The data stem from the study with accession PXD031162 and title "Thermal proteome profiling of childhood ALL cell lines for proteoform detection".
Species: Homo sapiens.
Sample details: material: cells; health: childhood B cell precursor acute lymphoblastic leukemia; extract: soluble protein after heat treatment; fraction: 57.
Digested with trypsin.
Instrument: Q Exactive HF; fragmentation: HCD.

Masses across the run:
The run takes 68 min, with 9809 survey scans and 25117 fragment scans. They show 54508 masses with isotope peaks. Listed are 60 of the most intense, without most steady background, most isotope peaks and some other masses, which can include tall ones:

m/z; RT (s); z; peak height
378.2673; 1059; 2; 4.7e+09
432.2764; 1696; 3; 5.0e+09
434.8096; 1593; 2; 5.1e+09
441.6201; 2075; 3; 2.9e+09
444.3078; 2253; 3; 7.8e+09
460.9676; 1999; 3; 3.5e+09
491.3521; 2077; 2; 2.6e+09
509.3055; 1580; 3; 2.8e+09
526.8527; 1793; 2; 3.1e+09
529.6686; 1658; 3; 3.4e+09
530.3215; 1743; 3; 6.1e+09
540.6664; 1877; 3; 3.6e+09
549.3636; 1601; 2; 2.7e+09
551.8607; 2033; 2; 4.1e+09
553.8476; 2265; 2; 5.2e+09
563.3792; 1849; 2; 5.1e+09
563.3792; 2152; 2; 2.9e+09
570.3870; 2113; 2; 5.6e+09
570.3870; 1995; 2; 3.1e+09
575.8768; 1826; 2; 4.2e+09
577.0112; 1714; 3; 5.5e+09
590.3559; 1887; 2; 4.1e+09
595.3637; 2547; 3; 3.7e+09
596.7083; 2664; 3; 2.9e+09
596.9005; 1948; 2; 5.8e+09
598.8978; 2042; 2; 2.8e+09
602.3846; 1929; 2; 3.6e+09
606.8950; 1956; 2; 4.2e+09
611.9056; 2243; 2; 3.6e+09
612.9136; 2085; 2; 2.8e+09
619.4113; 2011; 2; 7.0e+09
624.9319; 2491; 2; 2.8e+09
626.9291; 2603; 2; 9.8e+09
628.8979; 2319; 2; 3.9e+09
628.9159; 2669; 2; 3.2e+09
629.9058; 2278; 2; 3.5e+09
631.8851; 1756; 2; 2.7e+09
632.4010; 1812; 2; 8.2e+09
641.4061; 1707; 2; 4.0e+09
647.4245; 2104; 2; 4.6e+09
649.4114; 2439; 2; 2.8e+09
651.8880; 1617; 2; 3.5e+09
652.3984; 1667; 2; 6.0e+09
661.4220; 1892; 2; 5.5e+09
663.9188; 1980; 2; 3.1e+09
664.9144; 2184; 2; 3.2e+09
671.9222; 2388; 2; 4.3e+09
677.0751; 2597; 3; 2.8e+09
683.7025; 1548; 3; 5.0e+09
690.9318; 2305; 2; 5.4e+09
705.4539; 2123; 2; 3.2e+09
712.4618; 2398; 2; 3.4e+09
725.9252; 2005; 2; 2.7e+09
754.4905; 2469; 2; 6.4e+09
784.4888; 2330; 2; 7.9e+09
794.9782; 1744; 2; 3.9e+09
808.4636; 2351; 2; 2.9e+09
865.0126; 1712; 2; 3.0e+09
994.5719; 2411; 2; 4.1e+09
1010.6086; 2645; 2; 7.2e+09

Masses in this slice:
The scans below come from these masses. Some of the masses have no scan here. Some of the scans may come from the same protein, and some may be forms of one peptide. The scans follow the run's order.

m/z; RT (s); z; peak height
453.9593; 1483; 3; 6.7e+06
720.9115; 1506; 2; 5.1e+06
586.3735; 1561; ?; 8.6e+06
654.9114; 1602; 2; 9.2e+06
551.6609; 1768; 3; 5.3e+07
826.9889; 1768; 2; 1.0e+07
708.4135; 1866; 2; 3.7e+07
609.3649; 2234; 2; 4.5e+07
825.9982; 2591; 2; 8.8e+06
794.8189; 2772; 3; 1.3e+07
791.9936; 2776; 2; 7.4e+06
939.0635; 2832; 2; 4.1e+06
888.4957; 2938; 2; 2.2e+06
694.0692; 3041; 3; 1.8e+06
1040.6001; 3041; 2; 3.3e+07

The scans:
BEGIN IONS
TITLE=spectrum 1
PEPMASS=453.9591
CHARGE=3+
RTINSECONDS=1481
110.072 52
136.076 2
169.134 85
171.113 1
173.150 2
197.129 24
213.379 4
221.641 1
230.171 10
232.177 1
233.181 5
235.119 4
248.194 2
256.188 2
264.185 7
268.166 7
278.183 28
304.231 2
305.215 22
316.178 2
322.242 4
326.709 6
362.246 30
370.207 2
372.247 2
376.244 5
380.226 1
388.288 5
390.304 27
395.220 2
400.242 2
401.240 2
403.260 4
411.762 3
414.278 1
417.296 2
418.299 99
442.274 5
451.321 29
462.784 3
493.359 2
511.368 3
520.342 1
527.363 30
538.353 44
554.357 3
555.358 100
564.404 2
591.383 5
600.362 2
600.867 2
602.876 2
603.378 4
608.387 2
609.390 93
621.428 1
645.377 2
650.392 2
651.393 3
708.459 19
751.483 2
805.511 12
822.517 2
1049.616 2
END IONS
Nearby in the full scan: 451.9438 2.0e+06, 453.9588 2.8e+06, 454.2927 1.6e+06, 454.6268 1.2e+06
Candidate: [+304.2071]-IHPVASK[+304.2071]
Certainty: very high
Runners-up: none close
Source protein: Uridine 5'-monophosphate synthase (UMPS, P11172)
Peak annotations: 451.321 (y1), 538.353 (y2), 609.390 (y3), 708.459 (y4), 805.511 (y5), 403.260 (y5++), 418.299 (b1), 555.358 (b2), 278.183 (b2++), 326.709 (b3++), 751.483 (b4), 376.244 (b4++), 822.517 (b5), 411.762 (b5++), 520.342 (y2-H2O), 591.383 (y3-H2O), 462.784 (y6-H2O++), 390.304 (a1), 527.363 (a2), 169.134 (int PV-CO), 171.113 (int VA), 197.129 (int PV), 235.119 (int HP), 268.166 (int PVA), 110.072 (imm. H), 305.215 (cleaved tag)

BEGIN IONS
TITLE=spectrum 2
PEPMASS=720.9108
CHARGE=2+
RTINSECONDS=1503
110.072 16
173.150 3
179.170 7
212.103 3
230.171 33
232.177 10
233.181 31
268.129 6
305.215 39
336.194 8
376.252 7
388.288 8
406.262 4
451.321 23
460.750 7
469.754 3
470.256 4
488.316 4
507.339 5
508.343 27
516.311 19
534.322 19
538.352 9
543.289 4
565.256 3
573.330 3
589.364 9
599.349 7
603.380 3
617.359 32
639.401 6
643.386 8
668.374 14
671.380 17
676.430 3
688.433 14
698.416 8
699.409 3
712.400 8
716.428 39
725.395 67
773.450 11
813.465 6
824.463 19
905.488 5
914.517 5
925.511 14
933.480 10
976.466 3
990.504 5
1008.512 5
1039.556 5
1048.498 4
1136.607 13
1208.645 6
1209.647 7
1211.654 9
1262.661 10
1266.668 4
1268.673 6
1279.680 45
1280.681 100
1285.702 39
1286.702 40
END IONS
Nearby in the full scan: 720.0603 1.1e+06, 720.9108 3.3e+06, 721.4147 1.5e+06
Candidate: [+304.2071]-PNTVGC[+57.0215]GK[+304.2071]
Certainty: very high
Runners-up: none close
Source protein: La-related protein 4B (LARP4B, Q92615)
Peak annotations: 451.321 (y1), 508.343 (y2), 668.374 (y3), 725.395 (y4), 824.463 (y5), 925.511 (y6), 1039.556 (y7), 516.311 (b2), 617.359 (b3), 716.428 (b4), 773.450 (b5), 933.480 (b6), 990.504 (b7), 599.349 (b3-H2O), 698.416 (b4-H2O), 488.316 (a2), 589.364 (a3), 688.433 (a4), 905.488 (a6), 712.400 (parent-NH3++), 305.215 (cleaved tag)

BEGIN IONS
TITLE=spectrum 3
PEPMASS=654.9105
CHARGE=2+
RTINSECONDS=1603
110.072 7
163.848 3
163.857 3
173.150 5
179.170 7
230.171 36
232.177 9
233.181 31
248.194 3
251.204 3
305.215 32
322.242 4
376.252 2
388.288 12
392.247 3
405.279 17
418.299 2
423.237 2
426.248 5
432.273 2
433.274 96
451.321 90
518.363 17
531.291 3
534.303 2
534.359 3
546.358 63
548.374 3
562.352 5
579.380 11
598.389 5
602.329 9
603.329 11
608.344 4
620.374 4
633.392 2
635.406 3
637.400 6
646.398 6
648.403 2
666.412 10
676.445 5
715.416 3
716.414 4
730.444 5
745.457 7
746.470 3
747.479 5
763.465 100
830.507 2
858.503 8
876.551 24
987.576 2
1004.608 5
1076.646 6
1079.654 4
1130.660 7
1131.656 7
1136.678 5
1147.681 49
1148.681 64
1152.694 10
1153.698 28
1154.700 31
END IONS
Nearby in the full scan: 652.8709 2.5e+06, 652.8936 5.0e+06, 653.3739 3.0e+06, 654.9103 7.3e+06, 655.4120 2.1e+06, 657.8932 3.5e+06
Candidate: [+304.2071]-AAVSPQK[+304.2071]
Certainty: low
Runners-up: none close
Source protein: Breast cancer metastasis-suppressor 1 (BRMS1, Q9HCU9), if the peptide is right
Peak annotations: 451.321 (y1), 579.380 (y2), 763.465 (y4), 376.252 (b1), 546.358 (b3), 633.392 (b4), 730.444 (b5), 858.503 (b6), 562.352 (y2-NH3), 745.457 (y4-H2O), 518.363 (a3), 830.507 (a6), 646.398 (parent-NH3++), 305.215 (cleaved tag)

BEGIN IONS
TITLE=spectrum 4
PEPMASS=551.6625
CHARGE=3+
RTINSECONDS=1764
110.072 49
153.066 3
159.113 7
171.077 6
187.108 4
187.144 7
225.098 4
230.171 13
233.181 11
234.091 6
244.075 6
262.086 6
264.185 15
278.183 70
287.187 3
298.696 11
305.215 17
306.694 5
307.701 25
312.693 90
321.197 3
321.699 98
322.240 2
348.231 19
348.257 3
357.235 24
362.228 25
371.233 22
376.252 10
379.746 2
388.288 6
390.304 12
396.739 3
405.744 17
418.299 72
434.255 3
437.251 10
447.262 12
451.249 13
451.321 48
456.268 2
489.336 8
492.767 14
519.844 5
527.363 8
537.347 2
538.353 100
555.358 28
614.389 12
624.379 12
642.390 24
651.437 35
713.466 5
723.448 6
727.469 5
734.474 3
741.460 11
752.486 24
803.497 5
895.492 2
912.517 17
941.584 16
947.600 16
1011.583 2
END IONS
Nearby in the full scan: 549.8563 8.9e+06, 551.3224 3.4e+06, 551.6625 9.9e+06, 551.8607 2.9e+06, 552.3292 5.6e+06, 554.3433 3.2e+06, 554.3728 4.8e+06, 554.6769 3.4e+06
Candidate: [+304.2071]-LHSVC[+57.0215]TLSK[+304.2071]
Certainty: very high
Runners-up: none close
Source protein: Uridine 5'-monophosphate synthase (UMPS, P11172)
Peak annotations: 451.321 (y1), 538.353 (y2), 651.437 (y3), 752.486 (y4), 912.517 (y5), 1011.583 (y6), 418.299 (b1), 555.358 (b2), 278.183 (b2++), 642.390 (b3), 321.699 (b3++), 741.460 (b4), 371.233 (b4++), 451.249 (b5++), 734.474 (y4-H2O), 895.492 (y5-NH3), 537.347 (b2-H2O), 624.379 (b3-H2O), 312.693 (b3-H2O++), 723.448 (b4-H2O), 362.228 (b4-H2O++), 492.767 (b6-H2O++), 390.304 (a1), 527.363 (a2), 614.389 (a3), 713.466 (a4), 159.113 (int SV-CO), 187.108 (int SV), 225.098 (int HS), 234.091 (int C[+57.0215]T-CO), 244.075 (int C[+57.0215]T-H2O), 262.086 (int C[+57.0215]T), 110.072 (imm. H), 305.215 (cleaved tag)

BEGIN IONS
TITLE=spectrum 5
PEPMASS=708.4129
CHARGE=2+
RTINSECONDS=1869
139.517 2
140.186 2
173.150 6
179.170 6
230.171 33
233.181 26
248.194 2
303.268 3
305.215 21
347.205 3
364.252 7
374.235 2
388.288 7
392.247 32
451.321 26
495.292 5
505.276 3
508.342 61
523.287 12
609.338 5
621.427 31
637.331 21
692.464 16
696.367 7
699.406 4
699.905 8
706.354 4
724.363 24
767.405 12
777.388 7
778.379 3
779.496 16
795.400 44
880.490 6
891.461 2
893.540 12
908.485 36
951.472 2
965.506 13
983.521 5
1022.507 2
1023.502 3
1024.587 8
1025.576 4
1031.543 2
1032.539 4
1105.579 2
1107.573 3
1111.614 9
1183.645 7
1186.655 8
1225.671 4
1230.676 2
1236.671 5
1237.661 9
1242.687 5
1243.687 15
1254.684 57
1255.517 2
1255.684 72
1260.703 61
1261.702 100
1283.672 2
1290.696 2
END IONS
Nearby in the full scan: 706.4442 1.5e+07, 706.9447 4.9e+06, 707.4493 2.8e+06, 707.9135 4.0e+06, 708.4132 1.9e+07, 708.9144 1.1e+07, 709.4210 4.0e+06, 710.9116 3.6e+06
Candidate: [+304.2071]-SMNSALGK[+304.2071]
Certainty: very high
Runners-up: none close
Source protein: Aminoacyl tRNA synthase complex-interacting multifunctional protein 2 (AIMP2, Q13155)
Peak annotations: 451.321 (y1), 508.342 (y2), 621.427 (y3), 692.464 (y4), 779.496 (y5), 893.540 (y6), 1024.587 (y7), 392.247 (b1), 523.287 (b2), 637.331 (b3), 724.363 (b4), 795.400 (b5), 908.485 (b6), 965.506 (b7), 505.276 (b2-H2O), 706.354 (b4-H2O), 777.388 (b5-H2O), 778.379 (b5-NH3), 891.461 (b6-NH3), 364.252 (a1), 495.292 (a2), 609.338 (a3), 696.367 (a4), 767.405 (a5), 880.490 (a6), 699.406 (parent-H2O++), 699.905 (parent-NH3++), 305.215 (cleaved tag)

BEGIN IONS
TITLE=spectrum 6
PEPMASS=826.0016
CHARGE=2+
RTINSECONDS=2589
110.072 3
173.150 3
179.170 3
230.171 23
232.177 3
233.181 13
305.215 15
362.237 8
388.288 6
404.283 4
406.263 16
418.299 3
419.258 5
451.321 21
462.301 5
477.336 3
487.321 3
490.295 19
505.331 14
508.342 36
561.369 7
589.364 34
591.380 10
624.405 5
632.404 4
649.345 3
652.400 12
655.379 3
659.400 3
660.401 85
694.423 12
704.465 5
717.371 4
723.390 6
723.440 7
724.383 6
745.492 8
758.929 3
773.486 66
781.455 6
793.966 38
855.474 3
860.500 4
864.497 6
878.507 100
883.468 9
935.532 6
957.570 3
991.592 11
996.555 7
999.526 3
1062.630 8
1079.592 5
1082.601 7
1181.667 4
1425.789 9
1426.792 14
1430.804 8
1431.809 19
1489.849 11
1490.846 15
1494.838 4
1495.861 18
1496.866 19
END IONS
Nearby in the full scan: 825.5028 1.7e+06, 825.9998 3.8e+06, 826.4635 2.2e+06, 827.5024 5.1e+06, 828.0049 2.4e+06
Candidate: [+304.2071]-GGAVAIPSWGK[+304.2071]
Certainty: high
Runners-up: none close
Source protein: Lanosterol synthase (LSS, P48449)
Peak annotations: 451.321 (y1), 508.342 (y2), 694.423 (y3), 781.455 (y4), 878.507 (y5), 991.592 (y6), 1062.630 (y7), 362.237 (b1), 419.258 (b2), 490.295 (b3), 589.364 (b4), 660.401 (b5), 773.486 (b6), 957.570 (b8), 860.500 (y5-H2O), 462.301 (a3), 561.369 (a4), 632.404 (a5), 745.492 (a6), 305.215 (cleaved tag)

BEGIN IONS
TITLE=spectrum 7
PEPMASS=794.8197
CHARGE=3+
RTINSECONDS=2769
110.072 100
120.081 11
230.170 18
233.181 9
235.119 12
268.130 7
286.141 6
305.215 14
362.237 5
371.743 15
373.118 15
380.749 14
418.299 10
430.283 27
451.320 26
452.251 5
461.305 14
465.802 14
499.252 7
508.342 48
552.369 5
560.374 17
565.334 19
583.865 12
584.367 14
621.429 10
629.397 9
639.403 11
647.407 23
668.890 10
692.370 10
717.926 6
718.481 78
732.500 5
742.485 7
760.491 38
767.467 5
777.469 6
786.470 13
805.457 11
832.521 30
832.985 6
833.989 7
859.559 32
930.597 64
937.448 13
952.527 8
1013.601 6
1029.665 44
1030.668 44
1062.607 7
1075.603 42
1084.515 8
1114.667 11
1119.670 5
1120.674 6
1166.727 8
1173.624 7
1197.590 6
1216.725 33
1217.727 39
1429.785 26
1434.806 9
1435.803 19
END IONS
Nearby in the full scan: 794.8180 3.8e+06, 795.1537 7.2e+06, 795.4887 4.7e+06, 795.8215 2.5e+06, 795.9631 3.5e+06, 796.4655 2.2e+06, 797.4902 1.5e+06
Candidate: [+304.2071]-GVVSLVAVHPSTVNPLGK[+304.2071]
Certainty: very high
Runners-up: none close
Source protein: Transcription factor Dp-1 (TFDP1, Q14186)
Peak annotations: 451.320 (y1), 508.342 (y2), 621.429 (y3), 718.481 (y4), 832.521 (y5), 1119.670 (y8), 1216.725 (y9), 362.237 (b1), 461.305 (b2), 560.374 (b3), 647.407 (b4), 760.491 (b5), 859.559 (b6), 930.597 (b7), 1029.665 (b8), 1166.727 (b9), 583.865 (b9++), 832.985 (b14++), 717.926 (y11-H2O++), 629.397 (b4-H2O), 742.485 (b5-H2O), 732.500 (a5), 235.119 (int HP), 268.130 (int PST-H2O), 286.141 (int PST), 499.252 (int PSTVN), 110.072 (imm. H), 305.215 (cleaved tag), 584.367 (b9++ 13C), 1030.668 (b8 13C), 1120.674 (y8 13C), 1217.727 (y9 13C)

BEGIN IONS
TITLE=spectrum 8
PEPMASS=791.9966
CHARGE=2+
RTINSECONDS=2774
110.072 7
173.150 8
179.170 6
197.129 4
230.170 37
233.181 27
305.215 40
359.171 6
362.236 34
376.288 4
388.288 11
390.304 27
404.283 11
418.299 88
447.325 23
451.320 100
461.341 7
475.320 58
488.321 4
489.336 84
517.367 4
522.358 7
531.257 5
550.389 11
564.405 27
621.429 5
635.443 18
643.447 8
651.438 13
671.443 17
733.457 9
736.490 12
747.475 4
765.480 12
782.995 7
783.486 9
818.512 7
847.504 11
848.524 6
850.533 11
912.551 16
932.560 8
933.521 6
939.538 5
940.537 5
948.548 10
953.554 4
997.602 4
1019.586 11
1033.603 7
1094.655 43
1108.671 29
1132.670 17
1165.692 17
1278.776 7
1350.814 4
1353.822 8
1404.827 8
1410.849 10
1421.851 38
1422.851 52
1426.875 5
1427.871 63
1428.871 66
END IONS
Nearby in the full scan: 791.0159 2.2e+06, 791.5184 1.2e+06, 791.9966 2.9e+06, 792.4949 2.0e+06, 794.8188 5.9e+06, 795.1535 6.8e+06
Candidate: [+304.2071]-LAPFNTALK[+304.2071]
Certainty: very high
Runners-up: none close
Source protein: Aminoacyl tRNA synthase complex-interacting multifunctional protein 2 (AIMP2, Q13155)
Peak annotations: 451.320 (y1), 564.405 (y2), 635.443 (y3), 736.490 (y4), 850.533 (y5), 997.602 (y6), 1094.655 (y7), 1165.692 (y8), 418.299 (b1), 489.336 (b2), 733.457 (b4), 847.504 (b5), 948.548 (b6), 1019.586 (b7), 1132.670 (b8), 390.304 (a1), 461.341 (a2), 782.995 (parent-H2O++), 783.486 (parent-NH3++), 359.171 (int PFN), 531.257 (int PFNTA), 305.215 (cleaved tag)

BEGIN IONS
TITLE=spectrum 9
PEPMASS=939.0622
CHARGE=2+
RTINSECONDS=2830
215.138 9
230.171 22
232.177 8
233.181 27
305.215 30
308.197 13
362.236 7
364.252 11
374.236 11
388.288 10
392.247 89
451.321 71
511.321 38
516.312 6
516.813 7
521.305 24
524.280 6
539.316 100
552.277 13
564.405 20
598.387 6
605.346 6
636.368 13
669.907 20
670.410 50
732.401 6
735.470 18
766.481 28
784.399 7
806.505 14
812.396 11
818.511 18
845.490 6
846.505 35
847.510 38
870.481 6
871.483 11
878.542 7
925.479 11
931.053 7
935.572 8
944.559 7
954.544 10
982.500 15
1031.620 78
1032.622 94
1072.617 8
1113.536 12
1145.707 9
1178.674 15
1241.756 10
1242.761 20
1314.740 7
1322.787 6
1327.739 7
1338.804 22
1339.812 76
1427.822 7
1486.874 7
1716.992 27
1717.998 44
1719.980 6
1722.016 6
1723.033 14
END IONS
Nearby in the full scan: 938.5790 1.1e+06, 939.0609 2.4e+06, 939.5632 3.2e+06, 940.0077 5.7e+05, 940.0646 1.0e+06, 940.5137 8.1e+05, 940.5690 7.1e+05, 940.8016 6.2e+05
Candidate: [+304.2071]-SFPPLPGAAGNLK[+304.2071]
Certainty: very high
Runners-up: none close
Source protein: La-related protein 4B (LARP4B, Q92615)
Peak annotations: 451.321 (y1), 564.405 (y2), 735.470 (y4), 806.505 (y5), 1031.620 (y8), 516.312 (y8++), 1241.756 (y10), 1338.804 (y11), 669.907 (y11++), 392.247 (b1), 539.316 (b2), 636.368 (b3), 846.505 (b5), 521.305 (b2-H2O), 364.252 (a1), 511.321 (a2), 818.511 (a5), 308.197 (int PPL), 305.215 (cleaved tag), 516.813 (y8++ 13C), 1032.622 (y8 13C)

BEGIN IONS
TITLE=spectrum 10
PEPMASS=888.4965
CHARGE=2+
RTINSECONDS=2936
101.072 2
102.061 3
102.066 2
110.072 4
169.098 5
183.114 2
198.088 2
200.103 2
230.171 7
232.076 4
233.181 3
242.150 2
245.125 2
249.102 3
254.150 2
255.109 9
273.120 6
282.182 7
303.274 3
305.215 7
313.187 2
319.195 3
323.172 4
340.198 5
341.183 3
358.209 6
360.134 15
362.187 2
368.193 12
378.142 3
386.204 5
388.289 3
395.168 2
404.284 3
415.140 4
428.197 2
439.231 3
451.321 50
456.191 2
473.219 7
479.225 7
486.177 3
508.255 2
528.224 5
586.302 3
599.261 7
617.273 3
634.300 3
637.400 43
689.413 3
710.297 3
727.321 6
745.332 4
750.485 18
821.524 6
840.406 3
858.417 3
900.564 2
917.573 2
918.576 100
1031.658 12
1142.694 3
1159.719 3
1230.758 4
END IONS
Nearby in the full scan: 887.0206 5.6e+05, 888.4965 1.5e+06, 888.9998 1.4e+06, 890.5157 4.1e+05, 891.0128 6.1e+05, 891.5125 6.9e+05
Candidate: GGGTLC[+57.0215]AQLPALWK[+304.2071]
Certainty: very high
Runners-up: none close
Source protein: Deoxyribonuclease-2-alpha (DNASE2, O00115)
Peak annotations: 451.321 (y1), 637.400 (y2), 750.485 (y3), 821.524 (y4), 918.576 (y5), 1031.658 (y6), 1159.719 (y7), 1230.758 (y8), 273.120 (b4), 386.204 (b5), 617.273 (b7), 745.332 (b8), 858.417 (b9), 1142.694 (y7-NH3), 255.109 (b4-H2O), 368.193 (b5-H2O), 528.224 (b6-H2O), 599.261 (b7-H2O), 727.321 (b8-H2O), 840.406 (b9-H2O), 245.125 (a4), 358.209 (a5), 169.098 (int PA), 200.103 (int AQ), 232.076 (int C[+57.0215]A), 242.150 (int QL), 282.182 (int LPA), 313.187 (int AQL), 360.134 (int C[+57.0215]AQ), 473.219 (int LC[+57.0215]AQ), 101.072 (imm. Q), 305.215 (cleaved tag)

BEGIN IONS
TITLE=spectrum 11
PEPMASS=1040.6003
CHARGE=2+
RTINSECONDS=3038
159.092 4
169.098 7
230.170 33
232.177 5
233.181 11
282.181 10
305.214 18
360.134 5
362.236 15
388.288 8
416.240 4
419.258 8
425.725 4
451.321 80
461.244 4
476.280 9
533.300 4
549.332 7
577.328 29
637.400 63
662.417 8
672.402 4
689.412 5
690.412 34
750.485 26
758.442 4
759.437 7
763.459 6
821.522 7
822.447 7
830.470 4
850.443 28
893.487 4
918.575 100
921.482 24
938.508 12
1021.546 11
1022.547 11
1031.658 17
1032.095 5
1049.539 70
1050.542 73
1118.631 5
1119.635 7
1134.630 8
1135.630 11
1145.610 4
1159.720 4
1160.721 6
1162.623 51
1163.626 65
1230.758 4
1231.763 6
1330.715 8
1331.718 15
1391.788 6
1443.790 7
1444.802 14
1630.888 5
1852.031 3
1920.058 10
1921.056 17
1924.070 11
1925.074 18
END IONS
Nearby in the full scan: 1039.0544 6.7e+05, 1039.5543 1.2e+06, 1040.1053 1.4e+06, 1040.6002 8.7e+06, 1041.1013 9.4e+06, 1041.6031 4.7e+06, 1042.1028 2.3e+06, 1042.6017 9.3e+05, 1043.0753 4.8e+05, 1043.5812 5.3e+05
Relative to scan 10, this peptide measures about 304.21 Da heavier. The peaks in common include that scan's y1, y2, y3, y4, y5, y6, y7 and y8. Moved by the same mass: that scan's b4 to 577.328, b5 to 690.412, b7 to 921.482, b8 to 1049.539, b9 to 1162.623.
Candidate: [+304.2071]-GGGTLC[+57.0215]AQLPALWK[+304.2071]
Certainty: very high
Runners-up: none close
Source protein: Deoxyribonuclease-2-alpha (DNASE2, O00115)
Peak annotations: 451.321 (y1), 637.400 (y2), 750.485 (y3), 821.522 (y4), 918.575 (y5), 1031.658 (y6), 1159.720 (y7), 1230.758 (y8), 362.236 (b1), 419.258 (b2), 476.280 (b3), 577.328 (b4), 690.412 (b5), 850.443 (b6), 921.482 (b7), 1049.539 (b8), 1162.623 (b9), 1330.715 (b11), 1443.790 (b12), 672.402 (b5-H2O), 549.332 (a4), 662.417 (a5), 822.447 (a6), 893.487 (a7), 1021.546 (a8), 1134.630 (a9), 1032.095 (parent-NH3++), 169.098 (int PA), 282.181 (int LPA), 360.134 (int C[+57.0215]AQ), 159.092 (imm. W), 305.214 (cleaved tag), 1022.547 (a8 13C), 1050.542 (b8 13C), 1135.630 (a9 13C), 1163.626 (b9 13C)

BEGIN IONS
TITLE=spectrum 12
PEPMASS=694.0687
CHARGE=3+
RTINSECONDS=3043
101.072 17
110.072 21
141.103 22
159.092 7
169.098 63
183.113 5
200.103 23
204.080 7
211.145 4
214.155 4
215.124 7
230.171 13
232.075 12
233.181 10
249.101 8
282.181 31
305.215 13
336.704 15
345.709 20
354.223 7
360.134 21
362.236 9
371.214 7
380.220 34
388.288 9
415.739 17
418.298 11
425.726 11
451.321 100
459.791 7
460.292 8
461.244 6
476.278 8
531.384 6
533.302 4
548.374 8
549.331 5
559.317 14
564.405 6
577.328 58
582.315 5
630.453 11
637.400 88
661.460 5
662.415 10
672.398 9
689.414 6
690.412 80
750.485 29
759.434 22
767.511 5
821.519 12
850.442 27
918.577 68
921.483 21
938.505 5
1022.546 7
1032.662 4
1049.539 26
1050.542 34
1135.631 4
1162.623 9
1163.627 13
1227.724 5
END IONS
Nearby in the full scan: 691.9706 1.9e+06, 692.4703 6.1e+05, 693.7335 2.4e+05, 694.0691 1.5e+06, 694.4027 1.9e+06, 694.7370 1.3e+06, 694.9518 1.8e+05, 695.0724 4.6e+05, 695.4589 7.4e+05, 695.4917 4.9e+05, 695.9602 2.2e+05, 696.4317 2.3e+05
The same neutral mass as scan 11, at another charge and at about the same time. Recurring here: scan 11's b7, b8, b9, y1, y2, y3, y4 and y5.
Candidate: [+304.2071]-GGGTLC[+57.0215]AQLPALWK[+304.2071]
Certainty: very high
Runners-up: none close
Source protein: Deoxyribonuclease-2-alpha (DNASE2, O00115)
Peak annotations: 451.321 (y1), 637.400 (y2), 750.485 (y3), 821.519 (y4), 918.577 (y5), 459.791 (y5++), 362.236 (b1), 476.278 (b3), 577.328 (b4), 690.412 (b5), 850.442 (b6), 921.483 (b7), 1049.539 (b8), 1162.623 (b9), 559.317 (b4-H2O), 672.398 (b5-H2O), 549.331 (a4), 662.415 (a5), 141.103 (int PA-CO), 169.098 (int PA), 200.103 (int AQ), 204.080 (int C[+57.0215]A-CO), 211.145 (int LP), 232.075 (int C[+57.0215]A), 282.181 (int LPA), 360.134 (int C[+57.0215]AQ), 101.072 (imm. Q), 159.092 (imm. W), 305.215 (cleaved tag), 460.292 (y5++ 13C), 1163.627 (b9 13C)

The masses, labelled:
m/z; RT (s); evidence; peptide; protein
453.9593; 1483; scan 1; [+304.2071]-IHPVASK[+304.2071]; UMPS
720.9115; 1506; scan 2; [+304.2071]-PNTVGC[+57.0215]GK[+304.2071]; LARP4B
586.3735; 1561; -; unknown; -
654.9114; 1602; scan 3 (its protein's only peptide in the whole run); [+304.2071]-AAVSPQK[+304.2071] (uncertain); BRMS1, if the peptide is right (rests on one peptide)
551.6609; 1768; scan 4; [+304.2071]-LHSVC[+57.0215]TLSK[+304.2071]; UMPS
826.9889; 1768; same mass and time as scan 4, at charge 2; [+304.2071]-LHSVC[+57.0215]TLSK[+304.2071]; UMPS
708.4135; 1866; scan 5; [+304.2071]-SMNSALGK[+304.2071]; AIMP2
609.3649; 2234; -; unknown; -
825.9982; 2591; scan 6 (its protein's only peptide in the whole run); [+304.2071]-GGAVAIPSWGK[+304.2071]; LSS (rests on one peptide)
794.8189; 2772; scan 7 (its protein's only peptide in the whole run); [+304.2071]-GVVSLVAVHPSTVNPLGK[+304.2071]; TFDP1 (rests on one peptide)
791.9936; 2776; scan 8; [+304.2071]-LAPFNTALK[+304.2071]; AIMP2
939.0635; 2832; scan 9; [+304.2071]-SFPPLPGAAGNLK[+304.2071]; LARP4B
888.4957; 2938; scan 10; GGGTLC[+57.0215]AQLPALWK[+304.2071]; DNASE2
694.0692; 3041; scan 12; [+304.2071]-GGGTLC[+57.0215]AQLPALWK[+304.2071]; DNASE2
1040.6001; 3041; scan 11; [+304.2071]-GGGTLC[+57.0215]AQLPALWK[+304.2071]; DNASE2

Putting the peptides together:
- Scans 1 and 4: 2 peptides of Uridine 5'-monophosphate synthase (UMPS, P11172). These scans cover residues 170-178 and 236-242 of its 480 residues.
- Scans 2 and 9: 2 peptides of La-related protein 4B (LARP4B, Q92615). These scans cover residues 533-545 and 674-681 of its 738 residues.
- Scans 5 and 8: 2 peptides of Aminoacyl tRNA synthase complex-interacting multifunctional protein 2 (AIMP2, Q13155). These scans cover residues 258-265 and 309-317 of its 320 residues.